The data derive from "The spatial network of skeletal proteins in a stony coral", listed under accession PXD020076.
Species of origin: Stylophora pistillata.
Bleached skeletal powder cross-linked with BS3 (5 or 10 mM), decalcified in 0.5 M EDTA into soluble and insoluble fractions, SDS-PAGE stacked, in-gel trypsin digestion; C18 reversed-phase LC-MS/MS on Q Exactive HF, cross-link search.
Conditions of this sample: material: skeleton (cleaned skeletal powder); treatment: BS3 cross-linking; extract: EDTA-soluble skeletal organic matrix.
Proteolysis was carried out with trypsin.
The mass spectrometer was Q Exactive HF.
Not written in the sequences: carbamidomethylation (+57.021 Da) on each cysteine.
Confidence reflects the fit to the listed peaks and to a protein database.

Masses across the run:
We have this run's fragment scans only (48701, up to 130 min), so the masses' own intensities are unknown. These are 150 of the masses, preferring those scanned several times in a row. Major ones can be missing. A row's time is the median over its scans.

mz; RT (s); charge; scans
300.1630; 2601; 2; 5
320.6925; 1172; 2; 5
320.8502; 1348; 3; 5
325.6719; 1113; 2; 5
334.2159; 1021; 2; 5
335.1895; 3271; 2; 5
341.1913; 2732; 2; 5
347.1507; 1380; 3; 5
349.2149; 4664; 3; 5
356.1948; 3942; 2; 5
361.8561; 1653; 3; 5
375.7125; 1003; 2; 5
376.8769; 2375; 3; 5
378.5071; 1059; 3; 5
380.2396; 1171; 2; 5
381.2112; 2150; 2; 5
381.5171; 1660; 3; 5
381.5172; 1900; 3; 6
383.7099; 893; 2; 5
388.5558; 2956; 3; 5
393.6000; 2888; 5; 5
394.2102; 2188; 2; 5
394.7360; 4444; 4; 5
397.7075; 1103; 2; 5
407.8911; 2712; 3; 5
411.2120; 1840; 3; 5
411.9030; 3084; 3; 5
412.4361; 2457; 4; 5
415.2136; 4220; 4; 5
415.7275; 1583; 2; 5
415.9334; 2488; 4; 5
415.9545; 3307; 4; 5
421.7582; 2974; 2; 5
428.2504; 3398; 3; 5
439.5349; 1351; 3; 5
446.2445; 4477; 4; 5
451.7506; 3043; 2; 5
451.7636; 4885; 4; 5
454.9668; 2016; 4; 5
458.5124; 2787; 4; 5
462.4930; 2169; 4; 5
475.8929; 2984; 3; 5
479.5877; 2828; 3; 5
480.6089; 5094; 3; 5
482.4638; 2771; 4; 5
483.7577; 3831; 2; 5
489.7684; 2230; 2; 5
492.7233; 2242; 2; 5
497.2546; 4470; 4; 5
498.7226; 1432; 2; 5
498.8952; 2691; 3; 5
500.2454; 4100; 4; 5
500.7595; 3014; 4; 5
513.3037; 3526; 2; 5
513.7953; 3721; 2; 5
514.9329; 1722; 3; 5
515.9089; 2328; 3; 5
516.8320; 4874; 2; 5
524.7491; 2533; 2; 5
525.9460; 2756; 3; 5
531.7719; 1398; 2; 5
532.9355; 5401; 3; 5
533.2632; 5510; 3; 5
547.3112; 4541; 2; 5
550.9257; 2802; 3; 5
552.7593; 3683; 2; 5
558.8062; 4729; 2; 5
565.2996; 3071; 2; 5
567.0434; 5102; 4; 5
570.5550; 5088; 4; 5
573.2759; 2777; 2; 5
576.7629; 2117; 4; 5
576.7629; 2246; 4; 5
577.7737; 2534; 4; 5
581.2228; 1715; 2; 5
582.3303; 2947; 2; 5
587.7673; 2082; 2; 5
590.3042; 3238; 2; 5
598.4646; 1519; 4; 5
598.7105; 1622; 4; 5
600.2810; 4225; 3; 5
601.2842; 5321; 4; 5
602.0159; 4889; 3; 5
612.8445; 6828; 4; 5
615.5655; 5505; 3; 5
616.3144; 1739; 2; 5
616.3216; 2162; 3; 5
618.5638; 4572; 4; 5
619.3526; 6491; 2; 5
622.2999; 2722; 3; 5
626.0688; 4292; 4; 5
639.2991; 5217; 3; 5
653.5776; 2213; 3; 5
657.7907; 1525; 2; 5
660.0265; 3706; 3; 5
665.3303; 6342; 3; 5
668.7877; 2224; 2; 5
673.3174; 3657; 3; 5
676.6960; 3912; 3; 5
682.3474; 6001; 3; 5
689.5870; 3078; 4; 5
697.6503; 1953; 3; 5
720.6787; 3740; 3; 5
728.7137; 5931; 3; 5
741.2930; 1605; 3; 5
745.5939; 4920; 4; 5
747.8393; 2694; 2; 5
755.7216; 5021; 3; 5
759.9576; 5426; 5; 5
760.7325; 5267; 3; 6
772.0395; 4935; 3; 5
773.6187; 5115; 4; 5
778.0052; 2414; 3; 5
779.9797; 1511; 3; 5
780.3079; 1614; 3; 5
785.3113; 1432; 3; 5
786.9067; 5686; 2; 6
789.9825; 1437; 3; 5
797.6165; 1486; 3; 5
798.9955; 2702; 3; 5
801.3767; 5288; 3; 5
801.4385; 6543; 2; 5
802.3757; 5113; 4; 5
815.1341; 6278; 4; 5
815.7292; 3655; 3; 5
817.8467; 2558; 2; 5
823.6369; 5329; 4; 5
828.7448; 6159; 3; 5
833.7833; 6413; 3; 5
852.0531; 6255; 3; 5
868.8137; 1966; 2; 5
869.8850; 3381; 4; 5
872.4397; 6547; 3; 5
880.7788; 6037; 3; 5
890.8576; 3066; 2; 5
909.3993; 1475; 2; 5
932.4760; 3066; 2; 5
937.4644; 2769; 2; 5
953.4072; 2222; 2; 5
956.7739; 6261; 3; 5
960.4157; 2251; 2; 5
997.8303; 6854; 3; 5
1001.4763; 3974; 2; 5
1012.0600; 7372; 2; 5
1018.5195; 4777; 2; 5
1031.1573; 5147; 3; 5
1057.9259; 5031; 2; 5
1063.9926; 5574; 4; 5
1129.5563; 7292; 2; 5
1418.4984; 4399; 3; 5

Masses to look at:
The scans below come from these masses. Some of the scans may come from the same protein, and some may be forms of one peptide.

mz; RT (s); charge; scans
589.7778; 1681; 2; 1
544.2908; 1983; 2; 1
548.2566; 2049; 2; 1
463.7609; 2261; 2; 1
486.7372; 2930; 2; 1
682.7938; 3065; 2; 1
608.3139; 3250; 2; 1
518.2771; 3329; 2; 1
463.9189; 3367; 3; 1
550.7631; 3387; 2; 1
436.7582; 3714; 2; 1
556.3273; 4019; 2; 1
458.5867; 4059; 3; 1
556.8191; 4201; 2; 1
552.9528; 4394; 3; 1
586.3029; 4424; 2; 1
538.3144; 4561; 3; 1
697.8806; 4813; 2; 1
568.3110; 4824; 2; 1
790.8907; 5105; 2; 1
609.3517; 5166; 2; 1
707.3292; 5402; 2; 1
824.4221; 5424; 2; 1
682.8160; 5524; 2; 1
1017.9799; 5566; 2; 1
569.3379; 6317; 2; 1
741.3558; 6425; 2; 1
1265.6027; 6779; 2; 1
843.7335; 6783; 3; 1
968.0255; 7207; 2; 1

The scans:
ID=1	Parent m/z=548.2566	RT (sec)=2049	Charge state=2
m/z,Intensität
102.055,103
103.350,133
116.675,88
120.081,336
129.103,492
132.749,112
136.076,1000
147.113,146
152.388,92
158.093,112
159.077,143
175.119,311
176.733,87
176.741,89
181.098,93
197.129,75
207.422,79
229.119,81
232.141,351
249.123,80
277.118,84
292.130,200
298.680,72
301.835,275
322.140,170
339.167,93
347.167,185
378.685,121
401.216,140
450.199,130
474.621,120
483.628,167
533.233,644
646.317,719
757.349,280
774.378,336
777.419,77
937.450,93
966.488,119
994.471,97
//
Assignment: TGYQLADDGR, probability 99%
Source protein: Prolow-density lipoprotein receptor-related protein 1 (Lrp1, A0A2B4SF45)
Ions assigned:
ion	m/z
immonium Y	136.076
y6	646.317
y5	533.233
y2	232.141
y7	774.378
y1	175.119
y7-NH3	757.349
YQ internal	292.130
y3	347.167
b3	322.140
b2	159.077
b4	450.199
y7-H2O²⁺	378.685
y1-NH3	158.093
y9	994.471

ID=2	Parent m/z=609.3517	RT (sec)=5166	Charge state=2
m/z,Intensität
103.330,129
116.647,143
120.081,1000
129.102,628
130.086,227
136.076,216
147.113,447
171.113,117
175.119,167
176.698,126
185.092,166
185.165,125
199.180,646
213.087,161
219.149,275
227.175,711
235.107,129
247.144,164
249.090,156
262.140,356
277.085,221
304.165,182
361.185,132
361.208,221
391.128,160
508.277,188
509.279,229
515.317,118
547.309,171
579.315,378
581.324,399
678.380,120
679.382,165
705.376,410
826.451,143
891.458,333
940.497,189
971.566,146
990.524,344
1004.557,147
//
Assignment: LLVWSAASEIK picked at isotope +1, probability 99%
Source protein: Prolow-density lipoprotein receptor-related protein 1 (Lrp1, A0A2B4SF45)
Ions assigned:
ion	m/z
b2	227.175
a2	199.180
y1-H2O	129.102
y1	147.113
y7	705.376
y9	990.524
y8	891.458
y1-NH3	130.086
y5	547.309

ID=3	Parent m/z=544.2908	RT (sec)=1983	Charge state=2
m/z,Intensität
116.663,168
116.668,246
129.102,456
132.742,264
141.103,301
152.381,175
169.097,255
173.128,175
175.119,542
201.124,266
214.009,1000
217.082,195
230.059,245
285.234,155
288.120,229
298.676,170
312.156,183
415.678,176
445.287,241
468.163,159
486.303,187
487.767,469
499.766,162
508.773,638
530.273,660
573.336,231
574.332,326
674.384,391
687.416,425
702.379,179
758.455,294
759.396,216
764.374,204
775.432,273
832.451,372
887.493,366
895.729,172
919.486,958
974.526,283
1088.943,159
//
Assignment: APSGTTSPLTR, probability 99%
Source protein: Furin-1 (furin, A0A2B4SH58)
Ions assigned:
ion	m/z
y9	919.486
y10²⁺	508.773
y1	175.119
y6	674.384
y8	832.451
a2	141.103
y7	775.432
b2	169.097
y5	573.336
y4	486.303
y10-H2O²⁺	499.766

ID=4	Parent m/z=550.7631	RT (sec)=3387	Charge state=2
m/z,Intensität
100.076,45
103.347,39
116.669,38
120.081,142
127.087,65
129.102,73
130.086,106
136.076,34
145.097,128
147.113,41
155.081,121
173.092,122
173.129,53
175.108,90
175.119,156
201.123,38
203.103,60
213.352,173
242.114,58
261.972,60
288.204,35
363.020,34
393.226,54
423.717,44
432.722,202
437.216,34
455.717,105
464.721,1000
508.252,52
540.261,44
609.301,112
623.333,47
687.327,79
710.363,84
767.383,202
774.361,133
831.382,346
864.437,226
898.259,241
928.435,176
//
Assignment: ATPGSFM(ox)AFR, probability 99%
Source protein: CD109 antigen (CD109, A0A2B4SN98)
Ions assigned:
ion	m/z
y8²⁺	464.721
y7	831.382
y8-CH4SO	864.437
y8-CH4SO²⁺	432.722
y7-CH4SO	767.383
y8	928.435
y1	175.119
immonium F	120.081
y6	774.361
a2	145.097
b2	173.092
b2-H2O	155.081
y8-H2O²⁺	455.717
y6-CH4SO	710.363
y5	687.327
PGS internal	242.114
y3	393.226
y5-CH4SO	623.333
y4	540.261

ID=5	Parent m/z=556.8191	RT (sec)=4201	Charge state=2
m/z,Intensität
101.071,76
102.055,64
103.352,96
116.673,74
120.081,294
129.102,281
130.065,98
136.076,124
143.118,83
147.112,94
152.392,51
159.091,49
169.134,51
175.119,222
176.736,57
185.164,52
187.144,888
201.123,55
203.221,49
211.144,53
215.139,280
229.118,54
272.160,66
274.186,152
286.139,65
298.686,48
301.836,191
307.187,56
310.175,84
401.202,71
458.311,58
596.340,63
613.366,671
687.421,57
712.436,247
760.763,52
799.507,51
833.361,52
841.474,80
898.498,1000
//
Assignment: TLGQ(deam)VPIEVR, probability 99%
Source protein: CD109 antigen (CD109, A0A2B4SN98)
Ions assigned:
ion	m/z
y8	898.498
a2	187.144
y5	613.366
b2	215.139
y6	712.436
y1	175.119
y2	274.186
y7	841.474
b4	401.202
b3	272.160
GQ(deam)V internal	286.139
immonium E	102.055
y5-NH3	596.340
y5²⁺	307.187
Q(deam)V-CO internal	201.123
Q(deam)V internal	229.118
PI internal	211.144

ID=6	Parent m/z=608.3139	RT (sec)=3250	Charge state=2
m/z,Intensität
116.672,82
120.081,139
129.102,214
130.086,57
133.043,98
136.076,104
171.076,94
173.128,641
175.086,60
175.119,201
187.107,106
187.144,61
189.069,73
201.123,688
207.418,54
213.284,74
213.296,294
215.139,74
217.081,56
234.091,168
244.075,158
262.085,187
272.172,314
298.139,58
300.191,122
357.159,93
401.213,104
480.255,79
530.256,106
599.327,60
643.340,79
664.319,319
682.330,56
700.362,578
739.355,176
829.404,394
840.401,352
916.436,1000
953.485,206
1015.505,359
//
Assignment: SLVSEGLQ(deam)EPR, probability 99%
Source protein: Prolow-density lipoprotein receptor-related protein 1 (Lrp1, A0A2B4SF45)
Ions assigned:
ion	m/z
y8	916.436
b2	201.123
a2	173.128
y6	700.362
y7	829.404
y9	1015.505
y2	272.172
y1	175.119
b3	300.191
VS internal	187.107
y4	530.256
y3	401.213
y5	643.340
SE internal	217.081

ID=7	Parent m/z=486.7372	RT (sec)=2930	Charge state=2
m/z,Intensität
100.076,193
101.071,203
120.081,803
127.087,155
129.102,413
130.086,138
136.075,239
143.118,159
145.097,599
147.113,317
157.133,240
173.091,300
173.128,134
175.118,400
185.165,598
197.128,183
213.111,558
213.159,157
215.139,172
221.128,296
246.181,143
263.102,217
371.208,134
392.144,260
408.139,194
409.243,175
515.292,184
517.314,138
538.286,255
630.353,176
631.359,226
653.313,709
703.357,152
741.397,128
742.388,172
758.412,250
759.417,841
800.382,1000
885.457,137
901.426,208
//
Assignment: ATFDEYVK, probability 99%
Source protein: Annexin (ANXA7, A0A2B4SSD9)
Ions assigned:
ion	m/z
y6	800.382
immonium F	120.081
y5	653.313
a2	145.097
y1-H2O	129.102
y1	147.113
b2	173.091
FDE internal	392.144
y4	538.286
immonium Y	136.075
FD internal	263.102
y7	901.426
DEY internal	408.139
y3	409.243
y2	246.181
y1-NH3	130.086

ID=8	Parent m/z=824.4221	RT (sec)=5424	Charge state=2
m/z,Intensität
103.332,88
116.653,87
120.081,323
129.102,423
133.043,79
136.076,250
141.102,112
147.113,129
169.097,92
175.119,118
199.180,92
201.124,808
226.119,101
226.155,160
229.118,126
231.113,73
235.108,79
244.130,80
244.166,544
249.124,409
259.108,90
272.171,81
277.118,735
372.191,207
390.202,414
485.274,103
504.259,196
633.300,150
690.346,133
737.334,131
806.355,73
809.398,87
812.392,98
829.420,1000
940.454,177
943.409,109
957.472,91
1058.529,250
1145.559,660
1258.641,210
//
Assignment: EFLLSTQPVEGNWK, probability 99%
Source protein: CD109 antigen (CD109, A0A2B4SN98)
Ions assigned:
ion	m/z
y7	829.420
LS internal	201.124
b2	277.118
y10	1145.559
y1-H2O	129.102
b3	390.202
a2	249.124
immonium F	120.081
y9	1058.529
y11	1258.641
b3-H2O	372.191
y4	504.259
y8-NH3	940.454
y5	633.300
y1	147.113
VE internal	229.118
b4-H2O	485.274
QP internal	226.119
y7-NH3	812.392
y8	957.472
b2-H2O	259.108

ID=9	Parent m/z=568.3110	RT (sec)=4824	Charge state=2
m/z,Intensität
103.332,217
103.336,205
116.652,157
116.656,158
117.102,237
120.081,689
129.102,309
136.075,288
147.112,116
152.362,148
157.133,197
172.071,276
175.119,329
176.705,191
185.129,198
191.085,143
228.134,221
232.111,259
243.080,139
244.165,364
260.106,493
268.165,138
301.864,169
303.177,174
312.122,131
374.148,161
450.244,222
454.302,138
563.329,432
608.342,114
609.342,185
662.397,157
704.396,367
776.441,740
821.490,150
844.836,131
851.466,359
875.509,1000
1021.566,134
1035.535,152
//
Assignment: VCVNVLFQR picked at isotope +1, probability 99%
Source protein: CD109 antigen (CD109, A0A2B4SN98)
Ions assigned:
ion	m/z
y7	875.509
y6	776.441
immonium F	120.081
b2	260.106
y4	563.329
y1	175.119
a2	232.111
y3	450.244
y2	303.177
CVN internal	374.148
y5	662.397
y8	1035.535

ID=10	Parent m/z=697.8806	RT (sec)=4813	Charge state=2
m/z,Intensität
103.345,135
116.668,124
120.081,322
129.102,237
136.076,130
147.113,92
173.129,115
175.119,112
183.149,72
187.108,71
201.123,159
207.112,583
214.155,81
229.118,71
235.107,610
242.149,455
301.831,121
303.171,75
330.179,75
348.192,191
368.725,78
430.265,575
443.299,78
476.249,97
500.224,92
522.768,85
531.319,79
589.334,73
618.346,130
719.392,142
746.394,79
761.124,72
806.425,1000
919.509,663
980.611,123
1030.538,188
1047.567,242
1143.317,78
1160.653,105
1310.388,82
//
Assignment: SFLQLSTSTPSVK, probability 99%
Source protein: CD109 antigen (CD109, A0A2B4SN98)
Ions assigned:
ion	m/z
y8	806.425
y9	919.509
b2	235.107
a2	207.112
y4	430.265
LQ internal	242.149
immonium F	120.081
y10	1047.567
y1-H2O	129.102
b3	348.192
y10-NH3	1030.538
LS internal	201.123
y7	719.392
y6	618.346
LS-CO internal	173.129
y11	1160.653
b4	476.249
y1	147.113
LQ-CO internal	214.155
y5	531.319
b3-H2O	330.179
b5	589.334
SV internal	187.108

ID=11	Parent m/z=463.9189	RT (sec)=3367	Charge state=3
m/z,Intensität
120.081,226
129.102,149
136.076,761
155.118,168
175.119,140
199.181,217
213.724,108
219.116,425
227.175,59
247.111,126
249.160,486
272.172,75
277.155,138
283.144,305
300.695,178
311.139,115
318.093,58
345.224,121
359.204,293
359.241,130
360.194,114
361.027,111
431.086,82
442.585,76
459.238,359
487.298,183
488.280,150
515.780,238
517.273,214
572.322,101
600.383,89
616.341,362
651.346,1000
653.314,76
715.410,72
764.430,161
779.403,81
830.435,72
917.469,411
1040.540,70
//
Assignment: M(ox)VLISDDLKSPR, probability 99%
Source protein: Prolow-density lipoprotein receptor-related protein 1 (Lrp1, A0A2B4SF45)
Ions assigned:
ion	m/z
a2	219.116
y8	917.469
y8²⁺	459.238
y3	359.204
y9²⁺	515.780
y4	487.298
y5²⁺	300.695
y1	175.119
b2	247.111
b3	360.194
y10²⁺	572.322
y5	600.383
precursor-CH4SO³⁺	442.585
y2	272.172
y7	830.435
y6	715.410
SDD internal	318.093
Another precursor seems to contribute: YLYEIAR, 2+, precursor 464.25. Ions: b2 277.155, y3 359.241, y4 488.280, y5 651.346, y6 764.430

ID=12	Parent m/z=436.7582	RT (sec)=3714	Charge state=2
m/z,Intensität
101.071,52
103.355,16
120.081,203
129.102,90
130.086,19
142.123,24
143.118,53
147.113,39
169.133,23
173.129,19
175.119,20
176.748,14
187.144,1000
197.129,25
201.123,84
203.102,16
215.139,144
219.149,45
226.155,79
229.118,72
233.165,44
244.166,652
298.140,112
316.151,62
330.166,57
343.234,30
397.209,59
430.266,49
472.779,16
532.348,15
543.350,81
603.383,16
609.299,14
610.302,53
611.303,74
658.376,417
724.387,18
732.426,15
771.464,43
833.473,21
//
Assignment: TLDLSVPK, probability 99%
Source protein: CD109 antigen (CD109, A0A2B4SN98)
Ions assigned:
ion	m/z
a2	187.144
y2	244.166
y6	658.376
b2	215.139
DLS-H2O internal	298.140
y1-H2O	129.102
LS internal	201.123
y5	543.350
y2-H2O	226.155
LD internal	229.118
DLS internal	316.151
b3	330.166
y4	430.266
y7	771.464
y1	147.113
y3	343.234
b2-H2O	197.129
LS-CO internal	173.129
y1-NH3	130.086

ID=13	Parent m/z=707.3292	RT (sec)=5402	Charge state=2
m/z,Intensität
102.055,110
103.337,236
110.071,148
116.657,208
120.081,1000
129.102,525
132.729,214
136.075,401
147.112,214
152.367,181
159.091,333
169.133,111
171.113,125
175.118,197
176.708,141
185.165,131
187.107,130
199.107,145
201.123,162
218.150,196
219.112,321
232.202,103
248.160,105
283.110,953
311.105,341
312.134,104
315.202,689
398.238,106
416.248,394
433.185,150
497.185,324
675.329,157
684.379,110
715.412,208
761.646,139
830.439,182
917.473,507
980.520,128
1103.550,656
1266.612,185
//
Assignment: M(ox)YWSDWITPAK, probability 99%
Source protein: Prolow-density lipoprotein receptor-related protein 1 (Lrp1, A0A2B4SF45)
Ions assigned:
ion	m/z
a2	283.110
y3	315.202
y9	1103.550
y1-H2O	129.102
y8	917.473
immonium Y	136.075
y4	416.248
b2	311.105
immonium W	159.091
b3	497.185
y1	147.112
y6	715.412
y2	218.150
y10	1266.612
y7	830.439
y2-NH3	201.123
precursor-CH4SO²⁺	675.329
b3-CH4SO	433.185
TP internal	199.107
TP-CO internal	171.113
y4-H2O	398.238

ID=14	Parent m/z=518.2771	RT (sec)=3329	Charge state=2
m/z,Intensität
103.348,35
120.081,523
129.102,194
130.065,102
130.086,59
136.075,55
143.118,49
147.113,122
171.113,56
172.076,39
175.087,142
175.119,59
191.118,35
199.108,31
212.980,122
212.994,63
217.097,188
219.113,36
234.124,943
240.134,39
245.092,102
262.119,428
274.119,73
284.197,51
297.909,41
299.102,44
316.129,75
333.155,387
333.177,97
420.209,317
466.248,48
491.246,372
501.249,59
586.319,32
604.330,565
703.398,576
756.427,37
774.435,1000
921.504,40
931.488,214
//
Assignment: NFAVLASGEK, probability 99%
Source protein: Peptidyl-prolyl cis-trans isomerase (PPIB, A0A2B4T1D4)
Ions assigned:
ion	m/z
y8	774.435
a2	234.124
y7	703.398
y6	604.330
immonium F	120.081
b2	262.119
b3	333.155
y5	491.246
y4	420.209
y1-H2O	129.102
y1	147.113
b2-NH3	245.092
y3	333.177
b3-NH3	316.129
y1-NH3	130.086
AV internal	171.113
AVL internal	284.197
AV-CO internal	143.118
y9	921.504
y8-H2O	756.427
FA internal	219.113
FA-CO internal	191.118
y6-H2O	586.319

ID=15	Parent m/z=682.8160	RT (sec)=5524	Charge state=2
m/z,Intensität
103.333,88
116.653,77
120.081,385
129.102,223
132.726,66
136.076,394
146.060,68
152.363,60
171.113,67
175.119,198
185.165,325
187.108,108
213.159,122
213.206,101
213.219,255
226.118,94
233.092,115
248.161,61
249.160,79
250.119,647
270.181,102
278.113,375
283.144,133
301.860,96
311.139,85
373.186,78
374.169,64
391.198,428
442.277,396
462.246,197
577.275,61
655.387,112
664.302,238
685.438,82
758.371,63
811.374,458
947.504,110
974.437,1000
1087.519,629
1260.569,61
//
Assignment: NYLYFSDWTR, probability 99%
Source protein: Prolow-density lipoprotein receptor-related protein 1 (Lrp1, A0A2B4SF45)
Ions assigned:
ion	m/z
y7	974.437
a2	250.119
y8	1087.519
y6	811.374
b3	391.198
immonium Y	136.076
immonium F	120.081
b2	278.113
y5	664.302
y1	175.119
y3	462.246
YF-CO internal	283.144
YF internal	311.139
b3-H2O	373.186
b3-NH3	374.169
y4	577.275

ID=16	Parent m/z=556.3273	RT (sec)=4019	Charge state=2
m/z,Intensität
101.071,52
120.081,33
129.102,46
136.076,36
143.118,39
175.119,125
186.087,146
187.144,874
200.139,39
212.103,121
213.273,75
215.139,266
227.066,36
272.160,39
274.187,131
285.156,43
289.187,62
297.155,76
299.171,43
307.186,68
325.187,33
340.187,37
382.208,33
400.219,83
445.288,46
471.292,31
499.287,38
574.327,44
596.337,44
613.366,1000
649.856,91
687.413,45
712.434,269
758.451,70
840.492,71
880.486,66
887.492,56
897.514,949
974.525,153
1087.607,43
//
Compared with scan 5, the neutral mass is about 0.98 Da lighter. Shared peaks include that scan's b2, b3, y1, y2, y5, y5²⁺ and y6. Shifted by that mass: that scan's b4 to 400.219, y7 to 840.492, y8 to 897.514.
Assignment: TLGQVPIEVR, probability 99%
Source protein: CD109 antigen (CD109, A0A2B4SN98)
Ions assigned:
ion	m/z
y5	613.366
y8	897.514
a2	187.144
y6	712.434
b2	215.139
GQ internal	186.087
y2	274.187
y1	175.119
b4	400.219
y7	840.492
y5²⁺	307.186
y8-NH3	880.486
immonium Q	101.071
b6	596.337
LGQ internal	299.171
GQV internal	285.156
b3	272.160
b5	499.287
PIE internal	340.187
QVP internal	325.187
b4-H2O	382.208
a5	471.292

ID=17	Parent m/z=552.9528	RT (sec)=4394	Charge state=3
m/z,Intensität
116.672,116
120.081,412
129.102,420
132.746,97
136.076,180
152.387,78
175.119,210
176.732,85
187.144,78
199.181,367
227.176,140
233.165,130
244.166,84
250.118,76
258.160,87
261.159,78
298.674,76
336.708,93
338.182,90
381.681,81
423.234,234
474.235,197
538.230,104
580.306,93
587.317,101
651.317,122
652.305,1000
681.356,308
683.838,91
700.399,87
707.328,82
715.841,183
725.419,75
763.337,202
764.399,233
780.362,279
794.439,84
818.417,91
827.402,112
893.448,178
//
Assignment: IIKDFM(ox)IQGGDFTR, probability 90%
Source protein: Peptidyl-prolyl cis-trans isomerase (PPIB, A0A2B4T1D4)
Ions assigned:
ion	m/z
y6	652.305
immonium F	120.081
a2	199.181
y7	780.362
y3	423.234
b6	764.399
y1	175.119
y7-NH3	763.337
y12²⁺	715.841
y8	893.448
b2	227.176
KDFM(ox) internal	538.230
y12-CH4SO²⁺	683.838
b6-CH4SO	700.399
y12-NH3²⁺	707.328
y7-H2O²⁺	381.681

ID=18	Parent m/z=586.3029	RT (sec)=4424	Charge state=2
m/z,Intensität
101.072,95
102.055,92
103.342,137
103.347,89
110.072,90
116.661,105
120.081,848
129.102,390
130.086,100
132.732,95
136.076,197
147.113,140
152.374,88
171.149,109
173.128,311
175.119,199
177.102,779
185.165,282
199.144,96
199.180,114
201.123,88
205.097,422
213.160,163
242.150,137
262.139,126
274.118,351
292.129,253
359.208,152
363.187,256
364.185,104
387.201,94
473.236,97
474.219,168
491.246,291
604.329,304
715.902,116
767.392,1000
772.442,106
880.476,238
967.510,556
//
Assignment: GFSIYIQTDK, probability 99%
Source protein: CD109 antigen (CD109, A0A2B4SN98)
Ions assigned:
ion	m/z
y6	767.392
immonium F	120.081
a2	177.102
y8	967.510
b2	205.097
y1-H2O	129.102
b3-H2O	274.118
SI-CO internal	173.128
y5	604.329
y4	491.246
y3	363.187
b3	292.129
y7	880.476
immonium Y	136.076
y4-NH3	474.219
y1	147.113
IQ internal	242.150
y2	262.139
SIY internal	364.185
y1-NH3	130.086
y4-H2O	473.236
immonium Q	101.072
b4-H2O	387.201
SI internal	201.123

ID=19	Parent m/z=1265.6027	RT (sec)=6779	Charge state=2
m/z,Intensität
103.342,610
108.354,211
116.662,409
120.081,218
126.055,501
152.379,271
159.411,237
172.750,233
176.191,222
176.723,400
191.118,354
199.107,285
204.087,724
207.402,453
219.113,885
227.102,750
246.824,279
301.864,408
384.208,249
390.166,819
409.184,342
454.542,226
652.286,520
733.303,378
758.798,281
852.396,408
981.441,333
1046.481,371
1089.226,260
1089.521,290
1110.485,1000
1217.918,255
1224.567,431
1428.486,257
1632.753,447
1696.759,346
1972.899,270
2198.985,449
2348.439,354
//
Assignment: AFIPEYIDDELLEESLGWM(ox)SR picked at isotope +1, probability 90%
Source protein: CD109 antigen (CD109, A0A2B4SN98)
Ions assigned:
ion	m/z
y9	1110.485
b2	219.113
PEY internal	390.166
y5	652.286
y7	852.396
PEYIDD internal	733.303
b9-H2O	1046.481
a2	191.118
y3	409.184
y8	981.441
immonium F	120.081

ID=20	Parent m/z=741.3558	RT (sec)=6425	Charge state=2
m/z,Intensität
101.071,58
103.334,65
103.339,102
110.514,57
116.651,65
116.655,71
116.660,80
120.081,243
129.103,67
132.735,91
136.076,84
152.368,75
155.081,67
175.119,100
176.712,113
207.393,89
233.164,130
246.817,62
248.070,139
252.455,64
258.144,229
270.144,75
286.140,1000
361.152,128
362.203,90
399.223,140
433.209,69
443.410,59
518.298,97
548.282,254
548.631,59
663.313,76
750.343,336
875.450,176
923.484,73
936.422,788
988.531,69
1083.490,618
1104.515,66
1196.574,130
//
Assignment: DGLLFWSDWGSAK, probability 99%
Source protein: Prolow-density lipoprotein receptor-related protein 1 (Lrp1, A0A2B4SF45)
Ions assigned:
ion	m/z
b3	286.140
y8	936.422
y9	1083.490
y7	750.343
y5	548.282
immonium F	120.081
a3	258.144
b4	399.223
y10	1196.574
y4	362.203
y6	663.313
y1-H2O	129.103

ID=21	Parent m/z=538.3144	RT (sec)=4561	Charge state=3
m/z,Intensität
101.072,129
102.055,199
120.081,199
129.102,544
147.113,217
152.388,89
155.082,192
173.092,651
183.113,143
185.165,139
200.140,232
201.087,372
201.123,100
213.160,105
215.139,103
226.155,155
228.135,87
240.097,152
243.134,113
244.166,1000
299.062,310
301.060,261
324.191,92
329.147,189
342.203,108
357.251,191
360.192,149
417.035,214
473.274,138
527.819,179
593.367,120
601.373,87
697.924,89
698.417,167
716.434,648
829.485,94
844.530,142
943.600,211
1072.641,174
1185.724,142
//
Assignment: AEQVIEVKPYVLPK, probability 99%
Source protein: CD109 antigen (CD109, A0A2B4SN98)
Ions assigned:
ion	m/z
y2	244.166
a2	173.092
y6	716.434
y1-H2O	129.102
b2	201.087
QV-CO internal	200.140
y1	147.113
y8	943.600
immonium E	102.055
y3	357.251
b3	329.147
y9-H2O²⁺	527.819
y9	1072.641
y12-NH3²⁺	698.417
y2-H2O	226.155
PYV internal	360.192
y7	844.530
y10	1185.724
VI-CO internal	185.165
PYVL internal	473.274
immonium Q	101.072
y10²⁺	593.367
IE internal	243.134
VIE internal	342.203
VI internal	213.160
IE-CO internal	215.139
VIE-H2O internal	324.191
y12-H2O²⁺	697.924
QV internal	228.135

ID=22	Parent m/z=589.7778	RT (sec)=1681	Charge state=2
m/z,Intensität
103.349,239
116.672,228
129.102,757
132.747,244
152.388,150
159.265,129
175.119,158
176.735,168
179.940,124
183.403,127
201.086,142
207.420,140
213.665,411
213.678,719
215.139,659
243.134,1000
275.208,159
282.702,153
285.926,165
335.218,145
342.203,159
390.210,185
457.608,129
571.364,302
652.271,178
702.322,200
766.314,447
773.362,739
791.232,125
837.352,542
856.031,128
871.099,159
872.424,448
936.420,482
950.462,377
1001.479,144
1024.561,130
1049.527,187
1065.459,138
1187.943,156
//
Assignment: IEVANM(ox)DGTGR, probability 99%
Source protein: Prolow-density lipoprotein receptor-related protein 1 (Lrp1, A0A2B4SF45)
Ions assigned:
ion	m/z
b2	243.134
a2	215.139
y8	837.352
y9	936.420
y9-CH4SO	872.424
y7	766.314
y4	390.210
y6	652.271
b3	342.203
y1	175.119
y10	1065.459

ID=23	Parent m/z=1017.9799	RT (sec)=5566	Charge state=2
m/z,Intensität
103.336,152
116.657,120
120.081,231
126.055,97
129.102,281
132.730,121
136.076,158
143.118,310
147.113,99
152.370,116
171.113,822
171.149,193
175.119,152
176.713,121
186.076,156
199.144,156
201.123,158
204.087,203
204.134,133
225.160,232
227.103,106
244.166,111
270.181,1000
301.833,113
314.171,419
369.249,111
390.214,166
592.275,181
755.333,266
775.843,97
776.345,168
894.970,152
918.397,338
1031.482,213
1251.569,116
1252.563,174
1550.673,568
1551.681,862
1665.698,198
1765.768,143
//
Assignment: AVVVDPSDGYLYYSDWGK picked at isotope +1, probability 99%
Source protein: Prolow-density lipoprotein receptor-related protein 1 (Lrp1, A0A2B4SF45)
Ions assigned:
ion	m/z
b3	270.181
y13+i	1551.681
b2	171.113
y13	1550.673
VVD internal	314.171
y7	918.397
a2	143.118
y1-H2O	129.102
y6	755.333
y8	1031.482
y14	1665.698
VV-CO internal	171.149
y5	592.275
y10+i	1252.563
y13²⁺+i	776.345
y3	390.214
immonium Y	136.076
VV internal	199.144
y2	204.134
y10	1251.569
b4	369.249
y1	147.113
y13²⁺	775.843

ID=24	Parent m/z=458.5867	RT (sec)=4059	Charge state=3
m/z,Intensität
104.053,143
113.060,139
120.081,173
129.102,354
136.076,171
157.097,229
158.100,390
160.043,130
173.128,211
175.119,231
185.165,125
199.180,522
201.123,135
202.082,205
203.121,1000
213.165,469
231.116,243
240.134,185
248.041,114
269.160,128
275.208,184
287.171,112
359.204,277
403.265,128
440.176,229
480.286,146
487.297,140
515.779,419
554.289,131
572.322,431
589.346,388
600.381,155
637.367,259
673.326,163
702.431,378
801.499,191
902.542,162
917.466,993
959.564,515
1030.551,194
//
Relative to scan 11, the neutral mass is about 16.00 Da lighter. Recurring here: scan 11's y1, y3, y4, y5, y8, y9²⁺ and y10²⁺. Moved by the same mass: that scan's b2 to 231.116.
Assignment: MVLISDDLKSPR, probability 99%
Source protein: Prolow-density lipoprotein receptor-related protein 1 (Lrp1, A0A2B4SF45)
Ions assigned:
ion	m/z
a2	203.121
y8	917.466
y10²⁺	572.322
y9²⁺	515.779
y3	359.204
b2	231.116
y1	175.119
y9	1030.551
y5	600.381
immonium M	104.053
y4	487.297

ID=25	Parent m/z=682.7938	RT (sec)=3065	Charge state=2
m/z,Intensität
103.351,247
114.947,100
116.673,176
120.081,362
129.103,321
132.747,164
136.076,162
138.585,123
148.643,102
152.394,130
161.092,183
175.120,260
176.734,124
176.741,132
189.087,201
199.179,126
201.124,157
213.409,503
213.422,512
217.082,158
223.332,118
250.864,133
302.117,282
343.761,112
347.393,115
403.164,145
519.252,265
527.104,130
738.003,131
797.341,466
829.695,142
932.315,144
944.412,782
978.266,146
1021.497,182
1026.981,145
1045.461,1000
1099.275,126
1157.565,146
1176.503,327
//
Assignment: TSMTFDYSQER, probability 99%
Source protein: Prolow-density lipoprotein receptor-related protein 1 (Lrp1, A0A2B4SF45)
Ions assigned:
ion	m/z
y8	1045.461
y7	944.412
y6	797.341
immonium F	120.081
y9	1176.503
b3-H2O	302.117
y4	519.252
y1	175.120
b2	189.087
a2	161.092
immonium Y	136.076
b4-H2O	403.164

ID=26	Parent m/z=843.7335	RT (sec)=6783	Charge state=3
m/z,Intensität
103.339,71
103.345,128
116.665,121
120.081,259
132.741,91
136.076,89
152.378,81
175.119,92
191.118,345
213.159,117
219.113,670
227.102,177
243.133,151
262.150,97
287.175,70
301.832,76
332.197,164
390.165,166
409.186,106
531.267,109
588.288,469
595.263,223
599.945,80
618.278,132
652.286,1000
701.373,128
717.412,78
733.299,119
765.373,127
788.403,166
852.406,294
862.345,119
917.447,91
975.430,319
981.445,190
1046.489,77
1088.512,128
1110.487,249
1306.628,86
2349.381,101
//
Assignment: AFIPEYIDDELLEESLGWM(ox)SR, probability 99%
Source protein: CD109 antigen (CD109, A0A2B4SN98)
Ions assigned:
ion	m/z
y5	652.286
b2	219.113
y5-CH4SO	588.288
a2	191.118
y7	852.406
immonium F	120.081
y9	1110.487
y4	595.263
y8	981.445
PE internal	227.102
y7-CH4SO	788.403
PEY internal	390.165
b3	332.197
EL internal	243.133
PEYID internal	618.278
y6-CH4SO	701.373
y6	765.373
PEYIDD internal	733.299
y4-CH4SO	531.267
y3	409.186
y2	262.150
y1	175.119
y8-CH4SO	917.447
immonium Y	136.076
b11	1306.628
b9-H2O	1046.489

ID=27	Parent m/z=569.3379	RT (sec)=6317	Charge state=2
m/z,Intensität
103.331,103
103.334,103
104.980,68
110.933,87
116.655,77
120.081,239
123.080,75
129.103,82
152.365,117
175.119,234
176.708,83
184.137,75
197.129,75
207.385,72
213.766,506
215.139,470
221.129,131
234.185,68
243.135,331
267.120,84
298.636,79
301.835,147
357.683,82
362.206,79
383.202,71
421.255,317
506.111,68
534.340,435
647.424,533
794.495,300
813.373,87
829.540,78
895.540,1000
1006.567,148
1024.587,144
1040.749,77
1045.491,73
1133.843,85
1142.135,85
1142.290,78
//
Assignment: LETFLIFVR, probability 99%
Source protein: Prolow-density lipoprotein receptor-related protein 1 (Lrp1, A0A2B4SF45)
Ions assigned:
ion	m/z
y7	895.540
y5	647.424
a2	215.139
y4	534.340
b2	243.135
y3	421.255
y6	794.495
immonium F	120.081
y1	175.119
y8-H2O	1006.567
y8	1024.587
TFL internal	362.206

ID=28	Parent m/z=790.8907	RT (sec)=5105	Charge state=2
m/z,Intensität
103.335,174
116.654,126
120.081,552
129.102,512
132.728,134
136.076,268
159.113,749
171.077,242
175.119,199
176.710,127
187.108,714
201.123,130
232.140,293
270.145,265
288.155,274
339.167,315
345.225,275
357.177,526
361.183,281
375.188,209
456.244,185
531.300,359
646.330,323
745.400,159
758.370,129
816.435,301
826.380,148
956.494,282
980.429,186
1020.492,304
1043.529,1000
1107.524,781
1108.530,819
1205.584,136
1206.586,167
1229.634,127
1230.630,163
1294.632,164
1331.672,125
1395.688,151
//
Assignment: SVTSVSGM(ox)AVDWLGR, probability 99%
Source protein: Prolow-density lipoprotein receptor-related protein 1 (Lrp1, A0A2B4SF45)
Ions assigned:
ion	m/z
y10-CH4SO	1043.529
y10+i	1108.530
y10	1107.524
a2	159.113
b2	187.108
b4-H2O	357.177
y4	531.300
y5	646.330
y9	1020.492
y7	816.435
y2	232.140
y9-CH4SO	956.494
y3	345.225
b3	288.155
b3-H2O	270.145
b4	375.188
y1	175.119
b5-H2O	456.244
y11	1206.586
y12-CH4SO+i	1230.630
y6	745.400
VT internal	201.123
y12-CH4SO	1229.634

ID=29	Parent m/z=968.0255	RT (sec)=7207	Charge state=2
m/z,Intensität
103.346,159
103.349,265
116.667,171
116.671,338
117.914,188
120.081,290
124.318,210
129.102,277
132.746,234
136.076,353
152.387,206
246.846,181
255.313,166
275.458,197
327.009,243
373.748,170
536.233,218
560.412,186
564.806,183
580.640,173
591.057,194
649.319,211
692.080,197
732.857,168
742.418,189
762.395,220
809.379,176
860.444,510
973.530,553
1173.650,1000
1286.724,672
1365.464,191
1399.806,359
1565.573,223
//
Assignment: LN(deam)GSYLLSLITTDLASPR, probability 85%
Source protein: Prolow-density lipoprotein receptor-related protein 1 (Lrp1, A0A2B4SF45)
Ions assigned:
ion	m/z
y11	1173.650
y12	1286.724
y9	973.530
y8	860.444
y13	1399.806
immonium Y	136.076
b7	762.395
b5	536.233
b6	649.319

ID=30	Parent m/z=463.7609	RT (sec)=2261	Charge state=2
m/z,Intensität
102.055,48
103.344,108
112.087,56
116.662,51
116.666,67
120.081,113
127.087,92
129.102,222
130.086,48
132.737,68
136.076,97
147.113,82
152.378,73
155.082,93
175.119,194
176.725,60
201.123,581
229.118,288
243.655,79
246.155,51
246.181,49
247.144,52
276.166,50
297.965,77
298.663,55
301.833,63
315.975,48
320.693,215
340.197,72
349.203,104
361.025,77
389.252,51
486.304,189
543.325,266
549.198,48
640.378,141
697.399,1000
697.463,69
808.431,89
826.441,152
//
Assignment: VEGPGPLTR picked at isotope +1, probability 99%
Source protein: Furin-1 (furin, A0A2B4SH58)
Ions assigned:
ion	m/z
y7	697.399
a2	201.123
b2	229.118
y5	543.325
y6²⁺	320.693
y1	175.119
y4	486.304
y8	826.441
y6	640.378
y7²⁺	349.203
GP internal	155.082
GP-CO internal	127.087
y8-H2O	808.431
y4²⁺	243.655
y7-H2O²⁺	340.197
immonium R-NH3	112.087
y3	389.252
y2	276.166
immonium E	102.055

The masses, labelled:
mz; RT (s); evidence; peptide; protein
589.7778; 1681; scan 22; IEVANM(ox)DGTGR; Lrp1
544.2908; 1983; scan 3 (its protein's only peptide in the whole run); APSGTTSPLTR; furin (rests on one peptide)
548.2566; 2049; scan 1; TGYQLADDGR; Lrp1
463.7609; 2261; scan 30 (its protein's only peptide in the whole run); VEGPGPLTR picked at isotope +1; furin (rests on one peptide)
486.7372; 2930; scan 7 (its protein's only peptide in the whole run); ATFDEYVK; ANXA7 (rests on one peptide)
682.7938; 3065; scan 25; TSMTFDYSQER; Lrp1
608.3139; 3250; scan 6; SLVSEGLQ(deam)EPR; Lrp1
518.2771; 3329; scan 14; NFAVLASGEK; PPIB
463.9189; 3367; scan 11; M(ox)VLISDDLKSPR; Lrp1
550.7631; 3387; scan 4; ATPGSFM(ox)AFR; CD109
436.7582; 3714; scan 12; TLDLSVPK; CD109
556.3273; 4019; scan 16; TLGQVPIEVR; CD109
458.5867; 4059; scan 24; MVLISDDLKSPR; Lrp1
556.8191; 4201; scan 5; TLGQ(deam)VPIEVR; CD109
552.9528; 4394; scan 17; IIKDFM(ox)IQGGDFTR; PPIB
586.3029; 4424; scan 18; GFSIYIQTDK; CD109
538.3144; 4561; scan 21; AEQVIEVKPYVLPK; CD109
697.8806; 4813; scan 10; SFLQLSTSTPSVK; CD109
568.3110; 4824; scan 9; VCVNVLFQR picked at isotope +1; CD109
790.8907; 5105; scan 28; SVTSVSGM(ox)AVDWLGR; Lrp1
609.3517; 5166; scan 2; LLVWSAASEIK picked at isotope +1; Lrp1
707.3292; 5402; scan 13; M(ox)YWSDWITPAK; Lrp1
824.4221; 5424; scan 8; EFLLSTQPVEGNWK; CD109
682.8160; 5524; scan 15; NYLYFSDWTR; Lrp1
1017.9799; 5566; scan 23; AVVVDPSDGYLYYSDWGK picked at isotope +1; Lrp1
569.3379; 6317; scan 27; LETFLIFVR; Lrp1
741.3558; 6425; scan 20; DGLLFWSDWGSAK; Lrp1
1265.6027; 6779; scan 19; AFIPEYIDDELLEESLGWM(ox)SR picked at isotope +1; CD109
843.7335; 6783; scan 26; AFIPEYIDDELLEESLGWM(ox)SR; CD109
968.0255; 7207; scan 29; LN(deam)GSYLLSLITTDLASPR; Lrp1

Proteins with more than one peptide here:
- Scans 1, 2, 6, 11, 13, 15, 20, 22, 23, 24, 25, 27, 28 and 29: 13 peptides of Prolow-density lipoprotein receptor-related protein 1 (Lrp1, A0A2B4SF45). These scans cover residues 457-474, 568-577, 646-655, 660-668, 733-747, 792-813, 1518-1529, 1537-1549, 2388-2398, 2419-2429 and 3001-3029 of its 4278 residues.
- Scans 3 and 30: 2 peptides of Furin-1 (furin, A0A2B4SH58). These scans cover residues 1627-1635 and 1869-1879 of its 2890 residues.
- Scans 4, 5, 8, 9, 10, 12, 16, 18, 19, 21 and 26: 9 peptides of CD109 antigen (CD109, A0A2B4SN98). These scans cover residues 119-128, 183-196, 207-220, 456-468, 579-588, 861-870, 912-919, 1034-1054 and 1405-1413 of its 1499 residues.
- Scans 14 and 17: 2 peptides of Peptidyl-prolyl cis-trans isomerase (PPIB, A0A2B4T1D4). These scans cover residues 75-84 and 96-109 of its 217 residues.